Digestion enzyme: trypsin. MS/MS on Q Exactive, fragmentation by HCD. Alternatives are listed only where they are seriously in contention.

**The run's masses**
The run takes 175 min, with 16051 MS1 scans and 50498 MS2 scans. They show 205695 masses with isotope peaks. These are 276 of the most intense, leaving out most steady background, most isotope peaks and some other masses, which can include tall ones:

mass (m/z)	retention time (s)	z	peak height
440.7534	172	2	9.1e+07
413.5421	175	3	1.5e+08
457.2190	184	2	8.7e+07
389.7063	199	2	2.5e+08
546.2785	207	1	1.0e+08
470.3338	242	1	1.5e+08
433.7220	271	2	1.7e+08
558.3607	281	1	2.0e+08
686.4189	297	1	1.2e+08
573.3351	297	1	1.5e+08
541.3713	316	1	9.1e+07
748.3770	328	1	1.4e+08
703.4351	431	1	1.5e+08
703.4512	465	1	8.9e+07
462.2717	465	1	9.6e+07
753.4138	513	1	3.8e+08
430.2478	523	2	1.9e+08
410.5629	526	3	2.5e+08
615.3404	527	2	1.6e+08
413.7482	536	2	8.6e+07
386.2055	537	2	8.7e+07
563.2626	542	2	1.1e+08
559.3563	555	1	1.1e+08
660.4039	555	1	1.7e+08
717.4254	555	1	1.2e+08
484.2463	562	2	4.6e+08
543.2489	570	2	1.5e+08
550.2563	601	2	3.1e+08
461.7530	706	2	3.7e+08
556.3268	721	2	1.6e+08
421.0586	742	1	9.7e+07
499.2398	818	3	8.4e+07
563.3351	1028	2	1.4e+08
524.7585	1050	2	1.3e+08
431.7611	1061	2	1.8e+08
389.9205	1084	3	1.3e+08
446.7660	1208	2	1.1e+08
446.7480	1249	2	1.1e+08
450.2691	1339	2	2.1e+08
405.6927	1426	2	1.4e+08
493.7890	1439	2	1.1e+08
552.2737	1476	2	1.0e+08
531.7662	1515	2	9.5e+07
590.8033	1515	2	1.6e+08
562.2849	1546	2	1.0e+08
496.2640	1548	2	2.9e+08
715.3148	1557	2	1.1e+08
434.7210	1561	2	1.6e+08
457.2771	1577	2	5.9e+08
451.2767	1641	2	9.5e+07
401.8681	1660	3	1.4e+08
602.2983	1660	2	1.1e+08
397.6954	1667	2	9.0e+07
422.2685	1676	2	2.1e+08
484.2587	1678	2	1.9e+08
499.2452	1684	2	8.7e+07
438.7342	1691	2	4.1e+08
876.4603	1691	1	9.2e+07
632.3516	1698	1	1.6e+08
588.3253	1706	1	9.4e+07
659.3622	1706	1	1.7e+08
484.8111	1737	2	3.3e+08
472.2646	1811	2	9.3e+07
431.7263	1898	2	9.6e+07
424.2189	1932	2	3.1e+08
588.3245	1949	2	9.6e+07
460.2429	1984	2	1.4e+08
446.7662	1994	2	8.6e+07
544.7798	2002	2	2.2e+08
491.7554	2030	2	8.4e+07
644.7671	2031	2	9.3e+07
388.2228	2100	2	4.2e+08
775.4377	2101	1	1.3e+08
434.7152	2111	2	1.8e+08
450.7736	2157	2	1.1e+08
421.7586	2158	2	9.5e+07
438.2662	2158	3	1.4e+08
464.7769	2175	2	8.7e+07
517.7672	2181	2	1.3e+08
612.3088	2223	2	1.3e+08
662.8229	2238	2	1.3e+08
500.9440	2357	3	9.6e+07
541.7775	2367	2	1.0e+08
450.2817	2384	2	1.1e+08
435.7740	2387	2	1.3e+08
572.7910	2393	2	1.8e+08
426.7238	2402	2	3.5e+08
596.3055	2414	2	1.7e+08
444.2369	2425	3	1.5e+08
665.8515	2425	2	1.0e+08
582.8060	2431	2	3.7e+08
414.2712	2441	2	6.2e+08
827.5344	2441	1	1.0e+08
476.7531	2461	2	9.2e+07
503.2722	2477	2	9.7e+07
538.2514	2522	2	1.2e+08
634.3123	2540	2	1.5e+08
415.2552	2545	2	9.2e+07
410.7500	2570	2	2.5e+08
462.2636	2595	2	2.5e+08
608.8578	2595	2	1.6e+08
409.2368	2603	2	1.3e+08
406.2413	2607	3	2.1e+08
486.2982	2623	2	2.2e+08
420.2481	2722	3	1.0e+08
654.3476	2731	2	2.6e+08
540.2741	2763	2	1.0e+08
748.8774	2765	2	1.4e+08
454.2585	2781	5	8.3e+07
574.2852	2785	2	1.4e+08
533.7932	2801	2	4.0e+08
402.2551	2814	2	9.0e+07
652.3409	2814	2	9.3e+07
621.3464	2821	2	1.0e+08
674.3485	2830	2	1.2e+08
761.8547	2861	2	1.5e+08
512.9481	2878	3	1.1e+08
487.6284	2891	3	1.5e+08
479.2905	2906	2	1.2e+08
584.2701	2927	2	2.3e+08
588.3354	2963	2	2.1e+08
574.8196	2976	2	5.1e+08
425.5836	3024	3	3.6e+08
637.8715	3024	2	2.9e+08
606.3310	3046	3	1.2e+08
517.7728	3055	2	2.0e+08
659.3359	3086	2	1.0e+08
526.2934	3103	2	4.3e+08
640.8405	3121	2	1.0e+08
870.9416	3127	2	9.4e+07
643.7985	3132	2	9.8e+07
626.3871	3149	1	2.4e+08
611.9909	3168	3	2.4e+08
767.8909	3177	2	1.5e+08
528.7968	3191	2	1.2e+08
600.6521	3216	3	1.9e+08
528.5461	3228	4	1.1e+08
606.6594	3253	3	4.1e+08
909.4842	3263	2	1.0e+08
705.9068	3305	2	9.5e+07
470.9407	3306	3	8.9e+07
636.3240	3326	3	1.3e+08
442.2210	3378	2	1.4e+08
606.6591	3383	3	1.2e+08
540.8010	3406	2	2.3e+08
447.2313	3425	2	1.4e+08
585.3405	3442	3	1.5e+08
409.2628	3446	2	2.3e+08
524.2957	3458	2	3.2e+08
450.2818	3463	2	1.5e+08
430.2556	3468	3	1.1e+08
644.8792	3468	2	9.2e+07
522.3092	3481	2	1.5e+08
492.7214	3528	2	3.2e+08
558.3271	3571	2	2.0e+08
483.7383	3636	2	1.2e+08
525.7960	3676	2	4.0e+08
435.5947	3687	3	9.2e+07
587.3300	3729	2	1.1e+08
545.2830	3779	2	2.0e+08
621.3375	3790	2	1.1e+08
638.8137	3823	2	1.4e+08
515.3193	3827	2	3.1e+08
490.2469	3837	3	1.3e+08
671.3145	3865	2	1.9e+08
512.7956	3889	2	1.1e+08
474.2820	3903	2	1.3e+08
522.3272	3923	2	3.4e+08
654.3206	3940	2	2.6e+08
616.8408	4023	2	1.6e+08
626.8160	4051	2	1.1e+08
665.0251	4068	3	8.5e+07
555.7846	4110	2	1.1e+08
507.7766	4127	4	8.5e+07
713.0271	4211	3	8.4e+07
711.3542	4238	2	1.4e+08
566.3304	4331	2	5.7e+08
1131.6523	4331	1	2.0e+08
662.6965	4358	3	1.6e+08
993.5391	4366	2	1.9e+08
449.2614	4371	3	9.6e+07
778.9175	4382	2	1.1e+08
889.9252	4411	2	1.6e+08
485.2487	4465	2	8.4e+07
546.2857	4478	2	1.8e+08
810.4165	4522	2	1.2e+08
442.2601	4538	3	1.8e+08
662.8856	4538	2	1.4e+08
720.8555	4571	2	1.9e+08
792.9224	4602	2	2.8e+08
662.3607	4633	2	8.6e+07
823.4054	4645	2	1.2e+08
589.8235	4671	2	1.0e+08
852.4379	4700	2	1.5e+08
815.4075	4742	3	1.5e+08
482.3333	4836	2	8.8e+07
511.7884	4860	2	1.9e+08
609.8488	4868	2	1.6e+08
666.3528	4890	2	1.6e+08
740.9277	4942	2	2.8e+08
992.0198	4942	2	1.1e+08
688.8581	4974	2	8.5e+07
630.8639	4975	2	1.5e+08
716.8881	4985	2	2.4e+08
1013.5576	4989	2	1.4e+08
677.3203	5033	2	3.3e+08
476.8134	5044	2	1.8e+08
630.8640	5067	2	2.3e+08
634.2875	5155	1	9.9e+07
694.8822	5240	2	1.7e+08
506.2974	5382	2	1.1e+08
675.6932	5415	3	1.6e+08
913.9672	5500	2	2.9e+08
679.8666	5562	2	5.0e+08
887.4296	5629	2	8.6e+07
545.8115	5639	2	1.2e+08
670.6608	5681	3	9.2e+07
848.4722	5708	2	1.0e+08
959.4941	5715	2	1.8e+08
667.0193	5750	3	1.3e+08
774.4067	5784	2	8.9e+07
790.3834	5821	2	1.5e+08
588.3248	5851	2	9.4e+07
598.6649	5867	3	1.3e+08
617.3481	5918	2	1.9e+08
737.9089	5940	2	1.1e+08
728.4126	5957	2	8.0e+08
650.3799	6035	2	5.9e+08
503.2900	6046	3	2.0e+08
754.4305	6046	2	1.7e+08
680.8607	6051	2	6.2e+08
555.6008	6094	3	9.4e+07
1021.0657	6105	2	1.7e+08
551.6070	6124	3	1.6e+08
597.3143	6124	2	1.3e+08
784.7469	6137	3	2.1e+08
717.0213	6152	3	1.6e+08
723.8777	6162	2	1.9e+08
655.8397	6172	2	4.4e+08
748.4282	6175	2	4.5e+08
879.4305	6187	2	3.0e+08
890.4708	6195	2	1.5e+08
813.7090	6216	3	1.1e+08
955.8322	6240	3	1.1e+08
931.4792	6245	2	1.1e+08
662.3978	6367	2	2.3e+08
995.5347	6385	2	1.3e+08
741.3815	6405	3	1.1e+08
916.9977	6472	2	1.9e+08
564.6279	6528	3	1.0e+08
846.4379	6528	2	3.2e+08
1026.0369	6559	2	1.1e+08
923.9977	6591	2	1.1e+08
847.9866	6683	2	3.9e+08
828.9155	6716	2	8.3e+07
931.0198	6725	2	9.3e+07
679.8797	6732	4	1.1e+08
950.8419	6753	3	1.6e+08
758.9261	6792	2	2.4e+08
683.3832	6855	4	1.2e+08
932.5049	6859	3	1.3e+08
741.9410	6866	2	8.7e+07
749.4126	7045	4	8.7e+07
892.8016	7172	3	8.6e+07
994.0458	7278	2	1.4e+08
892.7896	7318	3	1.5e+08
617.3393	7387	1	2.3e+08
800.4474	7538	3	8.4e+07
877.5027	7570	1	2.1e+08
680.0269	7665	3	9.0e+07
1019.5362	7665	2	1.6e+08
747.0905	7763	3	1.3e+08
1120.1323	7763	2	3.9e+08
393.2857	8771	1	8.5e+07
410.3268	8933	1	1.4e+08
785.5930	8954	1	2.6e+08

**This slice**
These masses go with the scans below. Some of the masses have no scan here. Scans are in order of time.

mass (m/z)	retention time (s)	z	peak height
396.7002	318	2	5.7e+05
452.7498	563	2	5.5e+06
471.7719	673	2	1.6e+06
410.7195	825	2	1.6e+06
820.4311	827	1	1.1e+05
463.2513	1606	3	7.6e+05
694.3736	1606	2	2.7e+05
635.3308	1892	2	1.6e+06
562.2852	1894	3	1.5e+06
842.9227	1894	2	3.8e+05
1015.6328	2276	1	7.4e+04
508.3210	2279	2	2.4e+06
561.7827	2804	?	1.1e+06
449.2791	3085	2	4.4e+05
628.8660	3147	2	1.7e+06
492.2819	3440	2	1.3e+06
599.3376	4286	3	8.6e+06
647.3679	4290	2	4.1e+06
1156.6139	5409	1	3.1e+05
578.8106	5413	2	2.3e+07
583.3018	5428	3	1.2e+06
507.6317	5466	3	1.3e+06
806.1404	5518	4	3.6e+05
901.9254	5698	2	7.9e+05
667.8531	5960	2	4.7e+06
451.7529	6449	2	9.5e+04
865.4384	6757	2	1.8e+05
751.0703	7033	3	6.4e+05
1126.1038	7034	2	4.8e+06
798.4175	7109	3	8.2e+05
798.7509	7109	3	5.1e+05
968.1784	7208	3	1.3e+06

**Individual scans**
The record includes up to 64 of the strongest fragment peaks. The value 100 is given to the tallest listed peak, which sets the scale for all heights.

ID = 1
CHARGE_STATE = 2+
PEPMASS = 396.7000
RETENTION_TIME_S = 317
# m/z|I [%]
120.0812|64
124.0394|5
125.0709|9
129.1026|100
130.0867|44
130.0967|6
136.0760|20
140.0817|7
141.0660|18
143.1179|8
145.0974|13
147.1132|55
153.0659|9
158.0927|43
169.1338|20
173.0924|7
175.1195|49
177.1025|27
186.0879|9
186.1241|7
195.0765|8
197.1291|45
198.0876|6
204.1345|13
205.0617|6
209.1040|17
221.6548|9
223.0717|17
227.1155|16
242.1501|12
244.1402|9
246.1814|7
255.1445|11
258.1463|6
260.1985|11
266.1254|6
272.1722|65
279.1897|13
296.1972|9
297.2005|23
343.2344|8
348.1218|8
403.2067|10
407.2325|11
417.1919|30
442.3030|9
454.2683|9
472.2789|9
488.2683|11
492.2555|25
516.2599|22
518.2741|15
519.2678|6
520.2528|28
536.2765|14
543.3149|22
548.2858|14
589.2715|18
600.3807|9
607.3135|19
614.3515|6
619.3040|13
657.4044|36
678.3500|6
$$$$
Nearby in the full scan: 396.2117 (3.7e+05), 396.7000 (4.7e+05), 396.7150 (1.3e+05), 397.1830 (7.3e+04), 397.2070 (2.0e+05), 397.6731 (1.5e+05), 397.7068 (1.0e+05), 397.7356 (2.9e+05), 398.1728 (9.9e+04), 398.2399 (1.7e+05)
Match: NAAEM[Oxidation]LK (prob. 95%)
Peak labels: 129.1026 y1-H2O, 130.0867 y1-NH3, 147.1132 y1, 158.0927 a2, 186.0879 b2, 260.1985 y2, 343.2344 y3-CH4SO, 407.2325 y3, 472.2789 y4-CH4SO, 536.2765 y4, 543.3149 y5-CH4SO, 607.3135 y5, 614.3515 y6-CH4SO, 678.3500 y6

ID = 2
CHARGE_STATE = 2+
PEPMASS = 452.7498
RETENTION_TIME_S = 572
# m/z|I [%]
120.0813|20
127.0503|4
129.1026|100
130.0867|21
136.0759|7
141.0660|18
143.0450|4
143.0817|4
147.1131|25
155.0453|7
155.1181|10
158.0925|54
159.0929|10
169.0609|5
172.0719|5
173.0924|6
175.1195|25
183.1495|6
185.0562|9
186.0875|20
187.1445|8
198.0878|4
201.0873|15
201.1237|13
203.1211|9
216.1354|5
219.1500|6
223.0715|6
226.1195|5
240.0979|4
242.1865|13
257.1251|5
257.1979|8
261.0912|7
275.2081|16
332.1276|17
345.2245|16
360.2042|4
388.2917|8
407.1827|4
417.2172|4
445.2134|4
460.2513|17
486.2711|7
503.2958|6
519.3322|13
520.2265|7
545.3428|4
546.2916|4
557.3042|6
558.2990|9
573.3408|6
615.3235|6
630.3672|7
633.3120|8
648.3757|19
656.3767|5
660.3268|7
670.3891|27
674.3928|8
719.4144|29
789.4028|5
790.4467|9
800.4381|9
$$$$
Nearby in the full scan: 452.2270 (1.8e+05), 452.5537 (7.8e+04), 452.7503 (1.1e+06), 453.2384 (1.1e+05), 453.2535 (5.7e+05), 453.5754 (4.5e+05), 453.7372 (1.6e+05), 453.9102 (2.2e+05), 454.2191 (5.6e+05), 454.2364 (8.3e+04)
Compared with scan 1, this peptide measures about 112.10 Da heavier. The peaks in common include scan 1's b2 and y1. Moved by the same mass: that scan's y3 to 519.3322 (y4 here), y4 to 648.3757 (y5 here), y5 to 719.4144 (y6 here), y6 to 790.4467 (y7 here).
Match: NAAEMLKK (prob. 99%)
Peak labels: 129.1026 y1-H2O, 130.0867 y1-NH3, 147.1131 y1, 158.0925 a2, 169.0609 b2-NH3, 186.0875 b2, 240.0979 b3-NH3, 257.1251 b3, 257.1979 y2-H2O, 275.2081 y2, 332.1276 int(AEM), 388.2917 y3, 445.2134 int(AEML), 519.3322 y4, 630.3672 y5-H2O, 648.3757 y5, 719.4144 y6, 790.4467 y7

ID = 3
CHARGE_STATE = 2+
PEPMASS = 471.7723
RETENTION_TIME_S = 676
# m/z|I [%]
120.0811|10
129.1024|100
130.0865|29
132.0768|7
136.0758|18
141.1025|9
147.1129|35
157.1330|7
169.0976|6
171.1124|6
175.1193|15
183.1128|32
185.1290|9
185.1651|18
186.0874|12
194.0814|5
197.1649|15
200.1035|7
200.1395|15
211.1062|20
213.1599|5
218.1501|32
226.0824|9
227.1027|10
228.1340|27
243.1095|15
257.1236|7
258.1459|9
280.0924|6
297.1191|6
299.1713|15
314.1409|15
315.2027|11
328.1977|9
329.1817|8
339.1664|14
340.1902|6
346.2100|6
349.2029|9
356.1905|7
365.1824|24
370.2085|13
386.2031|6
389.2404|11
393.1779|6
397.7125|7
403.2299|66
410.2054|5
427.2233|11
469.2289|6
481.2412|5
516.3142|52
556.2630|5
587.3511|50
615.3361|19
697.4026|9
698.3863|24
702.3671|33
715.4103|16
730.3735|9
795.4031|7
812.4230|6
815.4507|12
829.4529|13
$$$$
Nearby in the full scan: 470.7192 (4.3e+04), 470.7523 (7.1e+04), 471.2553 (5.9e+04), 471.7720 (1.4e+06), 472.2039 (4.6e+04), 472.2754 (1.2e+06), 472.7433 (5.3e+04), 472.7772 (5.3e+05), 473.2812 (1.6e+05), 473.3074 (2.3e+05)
Match: LNQAIGQAK (prob. 99%)
Peak labels: 129.1024 y1-H2O, 130.0865 y1-NH3, 147.1129 y1, 157.1330 int(AI-CO), 171.1124 int(IG), 185.1290 int(AI), 186.0874 int(GQ), 200.1035 int(QA), 200.1395 a2, 211.1062 b2-NH3, 218.1501 y2, 228.1340 b2, 243.1095 int(NQ), 257.1236 int(GQA), 299.1713 int(IGQ), 328.1977 a3, 329.1817 y3-NH3, 339.1664 b3-NH3, 346.2100 y3, 356.1905 b3, 370.2085 int(QAIG), 386.2031 y4-NH3, 403.2299 y4, 410.2054 b4-NH3, 516.3142 y5, 587.3511 y6, 698.3863 y7-NH3, 715.4103 y7, 812.4230 y8-NH3, 829.4529 y8

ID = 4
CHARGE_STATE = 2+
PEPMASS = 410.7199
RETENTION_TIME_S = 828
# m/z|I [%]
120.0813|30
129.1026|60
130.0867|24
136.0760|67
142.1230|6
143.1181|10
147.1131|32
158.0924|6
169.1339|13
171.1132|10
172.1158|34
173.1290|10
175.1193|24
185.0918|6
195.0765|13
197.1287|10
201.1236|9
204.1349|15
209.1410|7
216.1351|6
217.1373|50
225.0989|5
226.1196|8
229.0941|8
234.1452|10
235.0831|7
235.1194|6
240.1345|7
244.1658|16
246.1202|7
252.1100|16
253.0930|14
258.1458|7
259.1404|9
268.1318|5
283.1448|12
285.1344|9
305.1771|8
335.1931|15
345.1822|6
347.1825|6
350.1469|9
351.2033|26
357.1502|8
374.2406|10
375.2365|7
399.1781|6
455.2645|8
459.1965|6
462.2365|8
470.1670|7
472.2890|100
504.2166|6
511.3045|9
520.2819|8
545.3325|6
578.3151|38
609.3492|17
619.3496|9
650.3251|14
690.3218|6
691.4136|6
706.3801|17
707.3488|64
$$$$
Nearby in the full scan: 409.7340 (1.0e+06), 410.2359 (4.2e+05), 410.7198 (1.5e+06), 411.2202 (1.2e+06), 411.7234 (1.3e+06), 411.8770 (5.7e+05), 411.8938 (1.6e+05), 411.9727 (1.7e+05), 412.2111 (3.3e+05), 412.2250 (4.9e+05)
Match: IGGNQFGK (prob. 99%)
Peak labels: 120.0813 Imm-F, 129.1026 y1-H2O, 130.0867 y1-NH3, 143.1181 a2, 147.1131 y1, 171.1132 b2, 204.1349 y2, 229.0941 int(GGN), 240.1345 y4²⁺, 351.2033 y3, 357.1502 int(GGNQ), 462.2365 y4-NH3, 650.3251 y6, 690.3218 y7-NH3, 707.3488 y7

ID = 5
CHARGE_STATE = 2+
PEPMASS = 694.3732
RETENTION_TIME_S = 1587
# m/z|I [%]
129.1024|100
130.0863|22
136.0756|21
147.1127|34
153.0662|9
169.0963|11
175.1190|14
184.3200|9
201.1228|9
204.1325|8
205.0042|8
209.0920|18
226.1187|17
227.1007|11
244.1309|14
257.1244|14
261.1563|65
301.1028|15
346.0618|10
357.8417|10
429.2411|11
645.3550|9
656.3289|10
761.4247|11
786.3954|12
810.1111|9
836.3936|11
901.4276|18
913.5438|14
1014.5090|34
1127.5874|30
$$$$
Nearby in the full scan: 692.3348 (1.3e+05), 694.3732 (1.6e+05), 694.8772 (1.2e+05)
Match: KGDKEDLDLINK (prob. 90%)
Peak labels: 129.1024 y1-H2O, 130.0863 y1-NH3, 147.1127 y1, 169.0963 b2-NH3, 244.1309 y2-NH3, 261.1563 y2, 429.2411 b4, 786.3954 b7, 901.4276 b8, 1014.5090 b9, 1127.5874 b10

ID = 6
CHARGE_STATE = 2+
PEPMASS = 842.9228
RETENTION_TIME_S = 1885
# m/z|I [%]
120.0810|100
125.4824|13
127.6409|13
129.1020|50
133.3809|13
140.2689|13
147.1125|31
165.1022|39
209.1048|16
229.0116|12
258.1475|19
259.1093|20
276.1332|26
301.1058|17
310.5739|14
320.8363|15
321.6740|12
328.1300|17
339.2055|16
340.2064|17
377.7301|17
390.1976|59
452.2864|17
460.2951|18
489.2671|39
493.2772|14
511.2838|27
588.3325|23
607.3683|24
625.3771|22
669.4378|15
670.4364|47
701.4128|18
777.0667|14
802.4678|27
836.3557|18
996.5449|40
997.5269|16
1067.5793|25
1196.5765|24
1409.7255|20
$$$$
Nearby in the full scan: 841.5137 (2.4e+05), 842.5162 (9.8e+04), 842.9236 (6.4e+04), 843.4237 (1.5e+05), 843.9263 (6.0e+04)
Match: FQGGNNAGHTLVVGGEK (prob. 99%)
Peak labels: 120.0810 Imm-F, 129.1020 y1-H2O, 147.1125 y1, 258.1475 y2-H2O, 259.1093 b2-NH3, 276.1332 b2, 390.1976 y4, 489.2671 y5, 588.3325 y6, 701.4128 y7, 802.4678 y8, 996.5449 y10, 1067.5793 y11, 1196.5765 b12, 1409.7255 y15

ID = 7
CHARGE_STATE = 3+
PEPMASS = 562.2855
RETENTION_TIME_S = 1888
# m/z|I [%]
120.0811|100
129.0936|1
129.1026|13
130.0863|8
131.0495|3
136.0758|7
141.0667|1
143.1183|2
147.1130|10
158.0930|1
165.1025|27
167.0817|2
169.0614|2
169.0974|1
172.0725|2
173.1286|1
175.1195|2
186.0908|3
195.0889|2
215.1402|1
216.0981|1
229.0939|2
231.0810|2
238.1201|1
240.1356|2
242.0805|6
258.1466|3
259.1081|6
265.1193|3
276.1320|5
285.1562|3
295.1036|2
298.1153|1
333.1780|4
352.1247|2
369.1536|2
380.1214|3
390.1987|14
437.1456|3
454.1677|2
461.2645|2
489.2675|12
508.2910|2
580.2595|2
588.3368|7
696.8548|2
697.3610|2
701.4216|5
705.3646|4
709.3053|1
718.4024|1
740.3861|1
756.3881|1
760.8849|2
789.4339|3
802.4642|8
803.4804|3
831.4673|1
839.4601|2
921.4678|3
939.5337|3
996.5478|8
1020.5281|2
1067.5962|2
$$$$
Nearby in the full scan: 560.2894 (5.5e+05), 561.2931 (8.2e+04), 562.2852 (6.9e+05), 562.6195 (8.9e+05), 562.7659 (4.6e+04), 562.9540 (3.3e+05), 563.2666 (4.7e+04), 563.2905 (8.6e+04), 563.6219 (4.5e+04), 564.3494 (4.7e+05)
Same neutral mass as scan 6, at another charge and at about the same time. The peaks in common include scan 6's y1, y4, y5, y6, y7, y8, y10 and y11.
Match: FQGGNNAGHTLVVGGEK (prob. 99%)
Peak labels: 120.0811 Imm-F, 129.1026 y1-H2O, 130.0863 y1-NH3, 147.1130 y1, 172.0725 int(GN), 195.0889 int(GH), 215.1402 int(TL), 229.0939 int(NN), 258.1466 y2-H2O, 259.1081 b2-NH3, 276.1320 b2, 333.1780 y3, 390.1987 y4, 461.2645 y9-H2O²⁺, 489.2675 y5, 588.3368 y6, 696.8548 y15-NH3²⁺, 697.3610 y15-NH3²⁺ isotope, 701.4216 y7, 705.3646 y15²⁺, 760.8849 y16-NH3²⁺, 802.4642 y8, 939.5337 y9, 996.5478 y10, 1067.5962 y11

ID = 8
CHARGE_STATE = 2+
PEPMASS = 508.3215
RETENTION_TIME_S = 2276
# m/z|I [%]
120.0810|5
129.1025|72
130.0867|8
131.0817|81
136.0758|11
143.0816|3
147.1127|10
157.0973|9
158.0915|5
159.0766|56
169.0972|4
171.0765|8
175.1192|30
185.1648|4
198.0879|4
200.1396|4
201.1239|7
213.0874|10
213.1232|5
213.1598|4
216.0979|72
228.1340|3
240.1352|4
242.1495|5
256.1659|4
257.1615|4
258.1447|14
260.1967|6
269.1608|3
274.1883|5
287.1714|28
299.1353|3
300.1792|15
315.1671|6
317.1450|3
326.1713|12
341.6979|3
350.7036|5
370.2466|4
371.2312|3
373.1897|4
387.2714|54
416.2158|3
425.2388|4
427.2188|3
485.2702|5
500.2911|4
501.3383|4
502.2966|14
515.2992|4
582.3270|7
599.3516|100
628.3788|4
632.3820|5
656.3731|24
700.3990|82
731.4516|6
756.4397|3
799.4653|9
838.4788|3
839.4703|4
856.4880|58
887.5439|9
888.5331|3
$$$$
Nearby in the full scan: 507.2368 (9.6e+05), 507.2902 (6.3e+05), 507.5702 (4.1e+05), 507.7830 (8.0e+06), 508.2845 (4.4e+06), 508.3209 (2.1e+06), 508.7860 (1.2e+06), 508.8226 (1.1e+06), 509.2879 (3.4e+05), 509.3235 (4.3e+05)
Match: KGVVMLQIK (prob. 90%)
Peak labels: 129.1025 y1-H2O, 130.0867 y1-NH3, 147.1127 y1, 169.0972 b2-NH3, 260.1967 y2, 370.2466 y3-H2O, 371.2312 y3-NH3, 501.3383 y4, 515.2992 b5, 628.3788 b6, 632.3820 y5, 731.4516 y6, 756.4397 b7, 887.5439 y8
Looks chimeric with: SAGVTPDLVR/2 at m/z 507.78, with 159.0766 b2, 175.1192 y1, 216.0979 b3, 274.1883 y2, 315.1671 b4, 387.2714 y3, 416.2158 b5, 502.2966 y4, 599.3516 y5, 700.3990 y6, 799.4653 y7, 856.4880 y8

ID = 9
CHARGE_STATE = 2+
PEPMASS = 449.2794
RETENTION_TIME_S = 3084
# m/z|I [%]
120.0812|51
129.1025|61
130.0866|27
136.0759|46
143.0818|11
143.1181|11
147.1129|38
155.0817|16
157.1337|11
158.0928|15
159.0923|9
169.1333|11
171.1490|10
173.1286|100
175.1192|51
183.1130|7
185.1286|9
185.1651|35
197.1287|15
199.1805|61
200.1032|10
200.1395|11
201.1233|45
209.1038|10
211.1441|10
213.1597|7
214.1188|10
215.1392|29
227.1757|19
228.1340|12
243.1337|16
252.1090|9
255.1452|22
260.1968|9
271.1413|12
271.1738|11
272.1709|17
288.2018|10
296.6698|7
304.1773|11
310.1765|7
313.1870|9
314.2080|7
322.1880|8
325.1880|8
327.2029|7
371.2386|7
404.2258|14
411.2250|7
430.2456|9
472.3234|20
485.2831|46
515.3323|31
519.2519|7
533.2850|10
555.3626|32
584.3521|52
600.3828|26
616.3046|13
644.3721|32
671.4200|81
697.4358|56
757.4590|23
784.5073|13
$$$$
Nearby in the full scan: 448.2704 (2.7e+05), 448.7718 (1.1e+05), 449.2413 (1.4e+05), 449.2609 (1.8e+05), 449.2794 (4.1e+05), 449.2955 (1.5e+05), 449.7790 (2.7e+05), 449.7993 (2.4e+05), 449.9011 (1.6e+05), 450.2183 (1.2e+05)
Match: SLLVNVPR (prob. 95%)
Peak labels: 158.0928 y1-NH3, 173.1286 a2, 175.1192 y1, 183.1130 b2-H2O, 201.1233 b2, 255.1452 y2-NH3, 272.1709 y2, 313.1870 int(VNV), 314.2080 b3, 327.2029 int(LVN), 371.2386 y3, 485.2831 y4, 584.3521 y5, 697.4358 y6

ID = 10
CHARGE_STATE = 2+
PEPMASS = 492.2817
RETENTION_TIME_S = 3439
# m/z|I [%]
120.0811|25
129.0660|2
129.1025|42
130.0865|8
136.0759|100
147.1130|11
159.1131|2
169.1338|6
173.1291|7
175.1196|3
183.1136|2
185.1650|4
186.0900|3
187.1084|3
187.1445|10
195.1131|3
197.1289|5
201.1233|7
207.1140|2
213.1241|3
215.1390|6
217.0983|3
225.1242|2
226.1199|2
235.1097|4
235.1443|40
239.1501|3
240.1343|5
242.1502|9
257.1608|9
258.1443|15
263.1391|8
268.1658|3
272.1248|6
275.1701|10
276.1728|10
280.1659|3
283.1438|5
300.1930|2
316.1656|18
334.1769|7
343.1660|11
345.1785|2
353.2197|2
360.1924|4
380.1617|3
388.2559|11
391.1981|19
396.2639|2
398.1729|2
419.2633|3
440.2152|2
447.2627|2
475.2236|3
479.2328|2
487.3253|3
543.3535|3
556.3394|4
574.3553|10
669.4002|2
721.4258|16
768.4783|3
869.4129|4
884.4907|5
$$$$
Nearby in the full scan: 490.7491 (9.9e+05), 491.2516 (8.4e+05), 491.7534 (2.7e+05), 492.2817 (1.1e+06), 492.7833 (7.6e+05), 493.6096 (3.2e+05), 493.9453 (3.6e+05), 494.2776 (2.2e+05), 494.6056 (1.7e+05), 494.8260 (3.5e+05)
Match: VYFSVIQK (prob. 99%)
Peak labels: 120.0811 Imm-F, 129.1025 y1-H2O, 130.0865 y1-NH3, 136.0759 Imm-Y, 147.1130 y1, 159.1131 int(SV-CO), 187.1084 int(SV), 207.1140 int(FS-CO), 217.0983 int(FS-H2O), 235.1097 int(FS), 235.1443 a2, 242.1502 int(IQ), 257.1608 y2-H2O, 258.1443 y2-NH3, 263.1391 b2, 275.1701 y2, 300.1930 int(SVI), 316.1656 int(FSV-H2O), 334.1769 int(FSV), 380.1617 int(YFS-H2O), 388.2559 y3, 398.1729 int(YFS), 447.2627 int(FSVI), 479.2328 b4-H2O, 487.3253 y4, 574.3553 y5, 721.4258 y6, 884.4907 y7

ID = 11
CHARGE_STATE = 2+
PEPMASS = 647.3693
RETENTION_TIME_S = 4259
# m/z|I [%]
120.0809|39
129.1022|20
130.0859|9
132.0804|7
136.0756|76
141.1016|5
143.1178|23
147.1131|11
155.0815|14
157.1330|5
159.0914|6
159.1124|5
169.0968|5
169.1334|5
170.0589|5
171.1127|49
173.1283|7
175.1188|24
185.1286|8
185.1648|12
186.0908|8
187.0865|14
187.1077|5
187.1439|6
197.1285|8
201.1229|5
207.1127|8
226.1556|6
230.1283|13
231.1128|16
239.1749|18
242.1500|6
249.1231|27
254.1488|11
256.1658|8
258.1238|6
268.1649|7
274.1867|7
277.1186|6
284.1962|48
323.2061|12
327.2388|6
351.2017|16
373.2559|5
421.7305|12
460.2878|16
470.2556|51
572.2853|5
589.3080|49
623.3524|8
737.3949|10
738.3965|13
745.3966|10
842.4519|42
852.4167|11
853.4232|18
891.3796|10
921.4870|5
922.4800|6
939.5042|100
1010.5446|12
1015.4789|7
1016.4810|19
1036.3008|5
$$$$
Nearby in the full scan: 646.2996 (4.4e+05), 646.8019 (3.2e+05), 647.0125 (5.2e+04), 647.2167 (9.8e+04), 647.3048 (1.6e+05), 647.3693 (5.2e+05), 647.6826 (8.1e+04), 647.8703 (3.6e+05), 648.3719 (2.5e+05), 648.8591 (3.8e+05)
Match: VALAPPGVPGPYR (prob. 99%)
Peak labels: 136.0756 Imm-Y, 141.1016 int(AP-CO), 143.1178 a2, 155.0815 int(PG), 157.1330 int(AL-CO), 169.0968 int(AP), 169.1334 int(VP-CO), 171.1127 b2, 175.1188 y1, 185.1286 int(AL), 197.1285 int(VP), 254.1488 int(PGV), 256.1658 int(ALA), 284.1962 b3, 351.2017 int(PPGV), 421.7305 y8²⁺, 470.2556 y9²⁺, 572.2853 y5-NH3, 589.3080 y5, 745.3966 y7, 842.4519 y8, 922.4800 y9-NH3, 939.5042 y9, 1010.5446 y10

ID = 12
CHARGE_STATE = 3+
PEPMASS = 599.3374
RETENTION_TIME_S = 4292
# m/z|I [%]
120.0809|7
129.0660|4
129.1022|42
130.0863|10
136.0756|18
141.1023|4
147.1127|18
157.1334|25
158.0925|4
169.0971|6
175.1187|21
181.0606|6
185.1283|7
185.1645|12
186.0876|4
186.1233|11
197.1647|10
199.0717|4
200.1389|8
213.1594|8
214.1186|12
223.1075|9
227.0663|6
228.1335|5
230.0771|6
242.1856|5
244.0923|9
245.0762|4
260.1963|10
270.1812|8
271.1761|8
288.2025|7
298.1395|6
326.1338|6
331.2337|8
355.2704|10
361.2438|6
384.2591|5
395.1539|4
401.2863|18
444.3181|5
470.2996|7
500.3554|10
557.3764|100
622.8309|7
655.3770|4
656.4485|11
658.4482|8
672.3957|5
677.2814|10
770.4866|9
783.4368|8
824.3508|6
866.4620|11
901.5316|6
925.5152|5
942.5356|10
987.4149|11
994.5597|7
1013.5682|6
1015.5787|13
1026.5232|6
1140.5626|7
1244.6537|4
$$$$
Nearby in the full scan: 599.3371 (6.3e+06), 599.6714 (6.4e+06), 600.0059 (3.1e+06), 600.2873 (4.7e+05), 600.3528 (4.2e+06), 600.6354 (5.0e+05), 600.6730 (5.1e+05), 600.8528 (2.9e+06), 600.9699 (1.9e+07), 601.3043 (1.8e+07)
Match: KILDQGQAGDNVGVLLR (prob. 99%)
Peak labels: 158.0925 y1-NH3, 175.1187 y1, 242.1856 b2, 244.0923 int(AGD), 270.1812 int(GVL), 271.1761 y2-NH3, 288.2025 y2, 355.2704 b3, 384.2591 y3-NH3, 401.2863 y3, 470.2996 b4, 500.3554 y4, 557.3764 y5, 655.3770 b6, 656.4485 y6, 770.4866 y7, 783.4368 b7, 925.5152 y9-NH3, 942.5356 y9, 1013.5682 y10, 1026.5232 b10, 1140.5626 b11

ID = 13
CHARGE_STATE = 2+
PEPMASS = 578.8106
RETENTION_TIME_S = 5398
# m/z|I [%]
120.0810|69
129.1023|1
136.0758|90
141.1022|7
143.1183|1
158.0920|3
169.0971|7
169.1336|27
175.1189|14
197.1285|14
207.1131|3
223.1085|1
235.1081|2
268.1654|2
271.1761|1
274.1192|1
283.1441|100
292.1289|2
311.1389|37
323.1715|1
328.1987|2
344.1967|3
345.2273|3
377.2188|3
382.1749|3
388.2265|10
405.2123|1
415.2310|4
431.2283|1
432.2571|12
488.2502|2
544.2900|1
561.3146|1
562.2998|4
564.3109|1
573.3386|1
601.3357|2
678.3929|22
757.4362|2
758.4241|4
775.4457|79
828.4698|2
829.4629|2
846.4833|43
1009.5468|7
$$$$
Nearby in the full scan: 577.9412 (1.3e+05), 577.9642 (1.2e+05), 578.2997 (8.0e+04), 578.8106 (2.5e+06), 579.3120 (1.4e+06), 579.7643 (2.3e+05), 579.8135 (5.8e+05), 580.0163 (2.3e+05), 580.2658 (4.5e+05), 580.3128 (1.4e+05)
Match: FYAPVFSGIR (prob. 99%)
Peak labels: 120.0810 Imm-F, 136.0758 Imm-Y, 141.1022 int(AP-CO), 158.0920 y1-NH3, 169.0971 int(AP), 169.1336 int(PV-CO), 175.1189 y1, 197.1285 int(PV), 207.1131 int(YA-CO), 235.1081 int(YA), 268.1654 int(APV), 271.1761 y2-NH3, 274.1192 int(FSG-H2O), 283.1441 a2, 292.1289 int(FSG), 311.1389 b2, 328.1987 y3-NH3, 344.1967 int(PVF), 345.2273 y3, 382.1749 b3, 388.2265 y7²⁺, 405.2123 int(FSGI), 415.2310 y4-NH3, 431.2283 int(YAPV), 432.2571 y4, 488.2502 int(PVFSG), 561.3146 y5-H2O, 562.2998 y5-NH3, 601.3357 int(PVFSGI), 678.3929 y6, 757.4362 y7-H2O, 758.4241 y7-NH3, 775.4457 y7, 828.4698 y8-H2O, 829.4629 y8-NH3, 846.4833 y8, 1009.5468 y9

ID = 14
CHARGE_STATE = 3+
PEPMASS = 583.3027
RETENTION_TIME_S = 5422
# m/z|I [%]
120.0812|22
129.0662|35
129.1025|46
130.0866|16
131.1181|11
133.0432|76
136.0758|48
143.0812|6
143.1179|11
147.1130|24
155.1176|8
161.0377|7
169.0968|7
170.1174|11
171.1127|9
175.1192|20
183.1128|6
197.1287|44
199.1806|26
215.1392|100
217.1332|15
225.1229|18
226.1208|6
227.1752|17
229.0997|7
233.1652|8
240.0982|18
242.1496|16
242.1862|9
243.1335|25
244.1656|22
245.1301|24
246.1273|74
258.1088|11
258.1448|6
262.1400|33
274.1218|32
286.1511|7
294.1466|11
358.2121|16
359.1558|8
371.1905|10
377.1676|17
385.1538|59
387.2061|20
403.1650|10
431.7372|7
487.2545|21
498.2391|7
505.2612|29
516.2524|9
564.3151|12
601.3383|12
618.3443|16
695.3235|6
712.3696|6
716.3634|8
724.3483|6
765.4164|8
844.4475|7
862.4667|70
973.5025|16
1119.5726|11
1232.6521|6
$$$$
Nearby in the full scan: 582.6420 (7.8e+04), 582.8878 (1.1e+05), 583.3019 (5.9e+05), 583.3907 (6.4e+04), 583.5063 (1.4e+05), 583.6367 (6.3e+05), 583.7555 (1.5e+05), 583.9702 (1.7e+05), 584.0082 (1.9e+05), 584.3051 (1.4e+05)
Match: E[Methyl]VC[Carbamidomethyl]LLEQPFIKDDK (prob. 90%)
Peak labels: 120.0812 Imm-F, 129.1025 y1-H2O, 130.0866 y1-NH3, 133.0432 Imm-C(cam), 147.1130 y1, 199.1806 int(LL-CO), 215.1392 a2, 217.1332 int(PF-CO), 225.1229 b2-H2O, 226.1208 int(QP), 227.1752 int(LL), 240.0982 int(EQ-H2O), 242.1862 int(IK), 243.1335 b2, 245.1301 int(PF), 246.1273 int(C[Carbamidomethyl]L-CO), 258.1088 int(EQ), 262.1400 y2, 274.1218 int(C[Carbamidomethyl]L), 358.2121 int(PFI), 359.1558 y3-H2O, 371.1905 int(LEQ), 377.1676 y3, 385.1538 b3-H2O, 387.2061 int(C[Carbamidomethyl]LL), 403.1650 b3, 431.7372 y7²⁺, 487.2545 y4-H2O, 498.2391 b4-H2O, 505.2612 y4, 516.2524 b4, 601.3383 int(PFIKD), 618.3443 y5, 716.3634 int(PFIKDD), 765.4164 y6, 862.4667 y7, 973.5025 y8-NH3, 1119.5726 y9, 1232.6521 y10

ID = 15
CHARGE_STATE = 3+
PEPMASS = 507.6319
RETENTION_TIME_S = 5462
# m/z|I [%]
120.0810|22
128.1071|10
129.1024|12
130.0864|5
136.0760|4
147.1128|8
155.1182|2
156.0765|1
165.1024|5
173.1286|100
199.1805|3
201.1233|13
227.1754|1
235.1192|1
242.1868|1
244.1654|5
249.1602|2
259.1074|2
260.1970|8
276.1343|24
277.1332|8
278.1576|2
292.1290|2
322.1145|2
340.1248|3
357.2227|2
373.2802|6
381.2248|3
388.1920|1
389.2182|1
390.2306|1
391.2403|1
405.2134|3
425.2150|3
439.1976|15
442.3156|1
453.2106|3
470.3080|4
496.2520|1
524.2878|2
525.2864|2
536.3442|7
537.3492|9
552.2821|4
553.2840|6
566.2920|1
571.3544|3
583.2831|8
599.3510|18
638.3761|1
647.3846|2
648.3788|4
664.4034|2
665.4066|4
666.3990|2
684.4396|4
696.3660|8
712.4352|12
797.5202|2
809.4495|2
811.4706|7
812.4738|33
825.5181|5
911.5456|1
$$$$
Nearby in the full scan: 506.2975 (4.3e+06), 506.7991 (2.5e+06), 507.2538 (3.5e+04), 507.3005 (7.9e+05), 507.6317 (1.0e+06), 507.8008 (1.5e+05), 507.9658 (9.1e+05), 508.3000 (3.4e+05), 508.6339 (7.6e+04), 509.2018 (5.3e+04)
Match: RTVLELLLSDHPK (prob. 99%)
Peak labels: 129.1024 y1-H2O, 130.0864 y1-NH3, 147.1128 y1, 244.1654 y2, 357.2227 b3, 381.2248 y3, 442.3156 a4, 470.3080 b4, 496.2520 y4, 571.3544 a5, 583.2831 y5, 599.3510 b5, 684.4396 a6, 696.3660 y6, 712.4352 b6, 797.5202 a7, 809.4495 y7, 825.5181 b7

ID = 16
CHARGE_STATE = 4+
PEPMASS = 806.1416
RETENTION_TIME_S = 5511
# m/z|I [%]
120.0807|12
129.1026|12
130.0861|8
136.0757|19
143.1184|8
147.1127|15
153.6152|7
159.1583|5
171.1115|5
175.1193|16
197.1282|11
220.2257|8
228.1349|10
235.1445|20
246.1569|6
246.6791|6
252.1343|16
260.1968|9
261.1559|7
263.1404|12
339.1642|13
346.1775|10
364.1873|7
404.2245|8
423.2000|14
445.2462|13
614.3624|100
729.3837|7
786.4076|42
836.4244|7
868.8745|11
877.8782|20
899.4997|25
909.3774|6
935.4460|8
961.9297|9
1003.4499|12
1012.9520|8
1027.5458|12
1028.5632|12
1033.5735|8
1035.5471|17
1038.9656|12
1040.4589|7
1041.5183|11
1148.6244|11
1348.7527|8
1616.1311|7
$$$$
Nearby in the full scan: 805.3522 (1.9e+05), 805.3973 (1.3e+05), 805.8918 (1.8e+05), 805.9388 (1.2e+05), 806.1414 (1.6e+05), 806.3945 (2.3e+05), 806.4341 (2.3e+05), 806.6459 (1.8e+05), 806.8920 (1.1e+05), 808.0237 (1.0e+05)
Match: DGIHGATFSSEELHEGSPATAVQIGDPITQR picked at isotope +1 (prob. 90%)
Peak labels: 120.0807 Imm-F, 143.1184 int(GI-CO), 171.1115 int(GI), 175.1193 y1, 228.1349 int(VQ), 404.2245 y3, 423.2000 b4, 614.3624 y5, 729.3837 y6, 786.4076 y7, 868.8745 b17-H2O²⁺, 877.8782 b17²⁺, 899.4997 y8, 961.9297 b19²⁺, 1003.4499 b20-H2O²⁺, 1027.5458 y9, 1038.9656 b21-H2O²⁺

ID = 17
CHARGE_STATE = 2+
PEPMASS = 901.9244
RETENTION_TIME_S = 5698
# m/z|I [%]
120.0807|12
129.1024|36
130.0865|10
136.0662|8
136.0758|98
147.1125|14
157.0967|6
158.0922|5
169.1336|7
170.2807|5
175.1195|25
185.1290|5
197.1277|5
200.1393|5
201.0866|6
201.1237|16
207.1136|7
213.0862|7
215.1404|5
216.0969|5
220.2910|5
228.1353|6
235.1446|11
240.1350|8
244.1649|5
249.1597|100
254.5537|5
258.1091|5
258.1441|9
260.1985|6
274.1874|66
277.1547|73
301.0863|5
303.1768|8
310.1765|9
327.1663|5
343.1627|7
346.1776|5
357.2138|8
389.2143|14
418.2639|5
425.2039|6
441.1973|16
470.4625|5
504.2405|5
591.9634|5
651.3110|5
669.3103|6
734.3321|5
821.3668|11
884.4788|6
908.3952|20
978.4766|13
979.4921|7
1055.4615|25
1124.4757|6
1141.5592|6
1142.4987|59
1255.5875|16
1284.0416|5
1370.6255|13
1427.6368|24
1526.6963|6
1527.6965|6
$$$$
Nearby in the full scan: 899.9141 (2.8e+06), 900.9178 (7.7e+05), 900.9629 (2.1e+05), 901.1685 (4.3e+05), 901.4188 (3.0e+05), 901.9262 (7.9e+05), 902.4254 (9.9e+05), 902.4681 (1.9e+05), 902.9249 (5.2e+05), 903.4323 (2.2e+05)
Match: LYVGN[Deamidated]LSFSSTEDDVR (prob. 98%)
Peak labels: 120.0807 Imm-F, 129.1024 int(VG-CO), 136.0758 Imm-Y, 157.0967 int(VG), 158.0922 y1-NH3, 175.1195 y1, 201.1237 int(LS), 249.1597 a2, 274.1874 y2, 277.1547 b2, 389.2143 y3, 504.2405 y4, 734.3321 y6, 821.3668 y7, 908.3952 y8, 1055.4615 y9, 1124.4757 y10-H2O, 1142.4987 y10, 1255.5875 y11, 1427.6368 y13, 1526.6963 y14, 1527.6965 y14 isotope

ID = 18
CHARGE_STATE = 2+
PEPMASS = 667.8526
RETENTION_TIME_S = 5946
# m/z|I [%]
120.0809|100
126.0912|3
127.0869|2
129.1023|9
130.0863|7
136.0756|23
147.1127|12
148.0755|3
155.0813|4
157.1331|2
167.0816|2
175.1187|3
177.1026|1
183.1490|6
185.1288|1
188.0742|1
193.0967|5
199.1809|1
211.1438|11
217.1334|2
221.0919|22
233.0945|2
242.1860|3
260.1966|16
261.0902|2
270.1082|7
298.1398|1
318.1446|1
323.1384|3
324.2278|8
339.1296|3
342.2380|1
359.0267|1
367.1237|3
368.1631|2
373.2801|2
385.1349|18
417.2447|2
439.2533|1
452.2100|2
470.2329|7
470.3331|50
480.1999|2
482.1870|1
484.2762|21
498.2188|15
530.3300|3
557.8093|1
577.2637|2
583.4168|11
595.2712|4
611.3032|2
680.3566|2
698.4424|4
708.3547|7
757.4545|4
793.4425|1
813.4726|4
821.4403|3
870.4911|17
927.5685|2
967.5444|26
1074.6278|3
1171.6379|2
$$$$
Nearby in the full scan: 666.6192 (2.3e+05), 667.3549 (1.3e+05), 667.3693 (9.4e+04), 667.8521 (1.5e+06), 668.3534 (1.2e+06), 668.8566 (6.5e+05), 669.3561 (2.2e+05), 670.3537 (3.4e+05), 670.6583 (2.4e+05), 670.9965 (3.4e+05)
Match: YGFPGDDIPIIK (prob. 99%)
Peak labels: 120.0809 Imm-F, 127.0869 int(PG-CO), 129.1023 y1-H2O, 130.0863 y1-NH3, 136.0756 Imm-Y, 147.1127 y1, 155.0813 int(PG), 183.1490 int(IP-CO), 193.0967 a2, 211.1438 int(IP), 221.0919 b2, 242.1860 y2-H2O, 260.1966 y2, 270.1082 int(PGD), 324.2278 int(IPI), 368.1631 b3, 373.2801 y3, 385.1349 int(PGDD), 439.2533 int(DIPI), 470.3331 y4, 484.2762 y9²⁺, 498.2188 int(PGDDI), 557.8093 y10²⁺, 583.4168 y5, 595.2712 int(PGDDIP), 698.4424 y6, 813.4726 y7, 870.4911 y8, 967.5444 y9, 1171.6379 y11

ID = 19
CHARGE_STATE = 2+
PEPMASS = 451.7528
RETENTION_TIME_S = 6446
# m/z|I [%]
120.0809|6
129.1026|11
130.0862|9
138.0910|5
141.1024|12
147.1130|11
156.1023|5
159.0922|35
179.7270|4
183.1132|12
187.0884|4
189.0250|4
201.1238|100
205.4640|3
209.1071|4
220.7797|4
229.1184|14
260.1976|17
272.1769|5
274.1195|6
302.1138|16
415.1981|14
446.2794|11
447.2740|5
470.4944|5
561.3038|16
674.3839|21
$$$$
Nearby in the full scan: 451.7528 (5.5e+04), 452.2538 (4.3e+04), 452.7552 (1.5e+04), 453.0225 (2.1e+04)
Match: EVLDWLK (prob. 90%)
Peak labels: 129.1026 y1-H2O, 130.0862 y1-NH3, 147.1130 y1, 159.0922 Imm-W, 201.1238 a2, 229.1184 b2, 260.1976 y2, 274.1195 int(DW-CO), 302.1138 int(DW), 415.1981 int(LDW), 446.2794 y3, 561.3038 y4, 674.3839 y5

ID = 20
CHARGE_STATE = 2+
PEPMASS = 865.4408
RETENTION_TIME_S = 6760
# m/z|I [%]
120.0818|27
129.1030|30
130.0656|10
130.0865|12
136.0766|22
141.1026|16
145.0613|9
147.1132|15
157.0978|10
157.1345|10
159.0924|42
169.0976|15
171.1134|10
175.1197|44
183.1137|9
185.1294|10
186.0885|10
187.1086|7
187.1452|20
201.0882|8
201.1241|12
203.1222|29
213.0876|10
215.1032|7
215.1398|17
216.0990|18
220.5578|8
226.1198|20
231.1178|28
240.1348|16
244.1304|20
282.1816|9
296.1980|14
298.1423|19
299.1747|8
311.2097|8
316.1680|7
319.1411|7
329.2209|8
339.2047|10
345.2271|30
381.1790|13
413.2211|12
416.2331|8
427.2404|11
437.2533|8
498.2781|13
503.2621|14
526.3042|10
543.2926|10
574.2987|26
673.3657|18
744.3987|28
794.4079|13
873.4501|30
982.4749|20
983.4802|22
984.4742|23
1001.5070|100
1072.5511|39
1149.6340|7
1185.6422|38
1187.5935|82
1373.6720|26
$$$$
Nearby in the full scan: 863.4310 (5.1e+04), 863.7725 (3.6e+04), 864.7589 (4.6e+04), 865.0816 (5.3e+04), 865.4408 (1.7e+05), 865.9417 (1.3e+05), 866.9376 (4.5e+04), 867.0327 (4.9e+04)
Match: VGSLWWQEAVAAAADR (prob. 99%)
Peak labels: 129.1030 a2, 145.0613 int(GS), 157.0978 b2, 159.0924 Imm-W, 171.1134 int(AV), 175.1197 y1, 183.1137 int(SL-H2O), 201.0882 int(EA), 201.1241 int(SL), 226.1198 b3-H2O, 244.1304 b3, 339.2047 b4-H2O, 503.2621 y5, 543.2926 b5, 574.2987 y6, 673.3657 y7, 744.3987 y8, 873.4501 y9, 983.4802 y10-H2O, 984.4742 y10-NH3, 1001.5070 y10, 1187.5935 y11, 1373.6720 y12

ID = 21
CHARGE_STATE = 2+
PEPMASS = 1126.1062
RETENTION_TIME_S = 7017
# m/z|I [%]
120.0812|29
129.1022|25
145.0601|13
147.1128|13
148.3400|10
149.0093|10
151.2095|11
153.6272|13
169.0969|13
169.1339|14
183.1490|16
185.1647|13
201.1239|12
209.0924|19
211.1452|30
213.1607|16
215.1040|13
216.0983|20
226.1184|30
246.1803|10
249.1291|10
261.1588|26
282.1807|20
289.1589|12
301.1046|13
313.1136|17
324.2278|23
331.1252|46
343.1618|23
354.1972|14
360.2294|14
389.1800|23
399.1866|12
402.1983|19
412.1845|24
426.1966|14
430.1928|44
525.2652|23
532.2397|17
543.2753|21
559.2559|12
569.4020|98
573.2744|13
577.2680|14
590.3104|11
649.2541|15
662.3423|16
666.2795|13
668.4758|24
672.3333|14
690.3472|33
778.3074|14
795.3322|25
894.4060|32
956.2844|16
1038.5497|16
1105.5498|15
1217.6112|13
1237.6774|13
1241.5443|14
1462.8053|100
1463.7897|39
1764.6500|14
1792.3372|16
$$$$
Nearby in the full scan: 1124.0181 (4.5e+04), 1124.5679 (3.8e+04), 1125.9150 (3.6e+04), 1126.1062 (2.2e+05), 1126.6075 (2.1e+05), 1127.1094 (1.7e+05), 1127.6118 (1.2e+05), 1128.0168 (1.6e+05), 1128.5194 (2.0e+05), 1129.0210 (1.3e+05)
Match: SGADVLFVPQYYNEVPLIVK (prob. 99%)
Peak labels: 120.0812 Imm-F, 129.1022 y1-H2O, 145.0601 b2, 147.1128 y1, 183.1490 int(PL-CO), 185.1647 int(VL-CO), 211.1452 int(PL), 213.1607 int(VL), 215.1040 int(DV), 216.0983 b3, 226.1184 int(PQ), 246.1803 y2, 261.1588 int(LF), 313.1136 b4-H2O, 324.2278 int(PLI), 331.1252 b4, 343.1618 int(NEV), 360.2294 int(VLF), 389.1800 int(PQY), 402.1983 a5, 412.1845 b5-H2O, 430.1928 b5, 525.2652 b6-H2O, 543.2753 b6, 569.4020 y5, 668.4758 y6, 672.3333 b7-H2O, 690.3472 b7, 795.3322 int(PQYYNE), 1237.6774 y10, 1462.8053 y12

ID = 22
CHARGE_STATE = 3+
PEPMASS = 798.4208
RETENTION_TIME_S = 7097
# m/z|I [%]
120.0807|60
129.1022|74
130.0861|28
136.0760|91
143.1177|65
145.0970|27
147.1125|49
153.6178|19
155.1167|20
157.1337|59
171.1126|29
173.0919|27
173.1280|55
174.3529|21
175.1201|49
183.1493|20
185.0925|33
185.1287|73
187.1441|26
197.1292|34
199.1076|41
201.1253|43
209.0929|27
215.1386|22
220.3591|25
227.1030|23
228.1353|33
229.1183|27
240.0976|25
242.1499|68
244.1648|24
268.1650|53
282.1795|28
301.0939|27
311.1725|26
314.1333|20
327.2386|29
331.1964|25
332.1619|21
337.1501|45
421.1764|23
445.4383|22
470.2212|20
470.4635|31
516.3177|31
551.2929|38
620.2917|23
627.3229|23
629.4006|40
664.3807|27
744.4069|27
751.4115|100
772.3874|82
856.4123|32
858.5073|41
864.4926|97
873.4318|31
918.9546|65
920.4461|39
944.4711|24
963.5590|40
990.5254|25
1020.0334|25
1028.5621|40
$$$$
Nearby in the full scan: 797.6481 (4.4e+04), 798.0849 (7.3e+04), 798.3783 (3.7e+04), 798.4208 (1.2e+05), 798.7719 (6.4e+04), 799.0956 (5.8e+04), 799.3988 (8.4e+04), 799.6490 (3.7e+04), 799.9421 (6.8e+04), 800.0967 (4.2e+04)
Match: QPQYKPMAVEEQVISLFAGTR picked at isotope +1 (prob. 90%)
Peak labels: 120.0807 Imm-F, 136.0760 Imm-Y, 175.1201 y1, 209.0929 b2-NH3, 337.1501 b3-NH3, 551.2929 y5, 627.3229 b5-H2O, 664.3807 y6, 751.4115 y7, 856.4123 b7-NH3, 864.4926 y8, 873.4318 b7, 944.4711 b8, 963.5590 y9, 1020.0334 y18²⁺

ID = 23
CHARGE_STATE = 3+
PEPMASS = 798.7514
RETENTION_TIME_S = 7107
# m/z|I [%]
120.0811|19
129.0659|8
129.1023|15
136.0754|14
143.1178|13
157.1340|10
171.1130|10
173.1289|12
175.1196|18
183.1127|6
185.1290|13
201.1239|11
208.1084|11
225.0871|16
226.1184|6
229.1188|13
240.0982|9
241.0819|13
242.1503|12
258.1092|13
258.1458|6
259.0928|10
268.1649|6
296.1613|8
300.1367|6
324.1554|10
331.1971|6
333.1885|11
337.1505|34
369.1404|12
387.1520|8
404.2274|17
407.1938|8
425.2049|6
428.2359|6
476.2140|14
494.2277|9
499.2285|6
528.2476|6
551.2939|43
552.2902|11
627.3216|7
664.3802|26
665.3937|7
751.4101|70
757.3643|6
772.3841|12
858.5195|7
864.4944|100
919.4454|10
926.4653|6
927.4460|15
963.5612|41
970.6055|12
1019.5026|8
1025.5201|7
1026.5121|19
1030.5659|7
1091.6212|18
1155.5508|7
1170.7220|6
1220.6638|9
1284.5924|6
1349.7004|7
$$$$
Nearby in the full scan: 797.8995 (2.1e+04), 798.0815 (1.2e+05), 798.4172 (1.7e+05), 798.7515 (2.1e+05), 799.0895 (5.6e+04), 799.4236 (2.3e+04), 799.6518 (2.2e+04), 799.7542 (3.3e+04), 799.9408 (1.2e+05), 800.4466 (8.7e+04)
Match: QPQYKPMAVEEQVISLFAGTR picked at isotope +2 (prob. 99%)
Peak labels: 120.0811 Imm-F, 129.0659 int(AG), 136.0754 Imm-Y, 143.1178 int(AV-CO), 171.1130 int(AV), 173.1289 int(IS-CO), 175.1196 y1, 183.1127 int(IS-H2O), 201.1239 int(IS), 208.1084 b2-H2O, 226.1184 b2, 229.1188 int(VE), 240.0982 int(EQ-H2O), 241.0819 int(EE-H2O), 258.1092 int(EQ), 259.0928 int(EE), 300.1367 int(PMA), 333.1885 y3, 337.1505 b3-NH3, 369.1404 int(EEQ-H2O), 387.1520 int(EEQ), 404.2274 y4, 428.2359 int(KPMA), 499.2285 b4-H2O, 528.2476 int(PMAVE), 551.2939 y5, 627.3216 b5-H2O, 664.3802 y6, 751.4101 y7, 864.4944 y8, 927.4460 b8-NH3, 963.5612 y9, 1025.5201 b9-H2O, 1026.5121 b9-NH3, 1091.6212 y10, 1155.5508 b10-NH3, 1220.6638 y11, 1284.5924 b11-NH3, 1349.7004 y12

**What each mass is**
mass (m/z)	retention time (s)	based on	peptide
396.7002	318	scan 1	NAAEM[Oxidation]LK
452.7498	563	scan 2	NAAEMLKK
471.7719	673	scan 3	LNQAIGQAK
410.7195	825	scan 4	IGGNQFGK
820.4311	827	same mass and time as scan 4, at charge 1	IGGNQFGK
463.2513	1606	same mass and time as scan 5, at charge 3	KGDKEDLDLINK
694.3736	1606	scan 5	KGDKEDLDLINK
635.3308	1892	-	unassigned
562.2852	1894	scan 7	FQGGNNAGHTLVVGGEK
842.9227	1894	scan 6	FQGGNNAGHTLVVGGEK
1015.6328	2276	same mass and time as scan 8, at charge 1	KGVVMLQIK
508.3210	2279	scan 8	KGVVMLQIK
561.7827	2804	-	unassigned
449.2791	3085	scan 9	SLLVNVPR
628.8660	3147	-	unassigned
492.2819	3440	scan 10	VYFSVIQK
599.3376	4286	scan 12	KILDQGQAGDNVGVLLR
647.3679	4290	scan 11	VALAPPGVPGPYR
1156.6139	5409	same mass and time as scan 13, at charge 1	FYAPVFSGIR
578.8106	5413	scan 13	FYAPVFSGIR
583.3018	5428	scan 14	E[Methyl]VC[Carbamidomethyl]LLEQPFIKDDK
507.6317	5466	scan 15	RTVLELLLSDHPK
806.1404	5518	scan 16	DGIHGATFSSEELHEGSPATAVQIGDPITQR picked at isotope +1
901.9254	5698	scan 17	LYVGN[Deamidated]LSFSSTEDDVR
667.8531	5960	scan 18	YGFPGDDIPIIK
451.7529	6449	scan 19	EVLDWLK
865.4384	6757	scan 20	VGSLWWQEAVAAAADR
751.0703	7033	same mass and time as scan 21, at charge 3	SGADVLFVPQYYNEVPLIVK
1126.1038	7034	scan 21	SGADVLFVPQYYNEVPLIVK
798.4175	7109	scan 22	QPQYKPMAVEEQVISLFAGTR picked at isotope +1
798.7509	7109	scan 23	QPQYKPMAVEEQVISLFAGTR picked at isotope +2
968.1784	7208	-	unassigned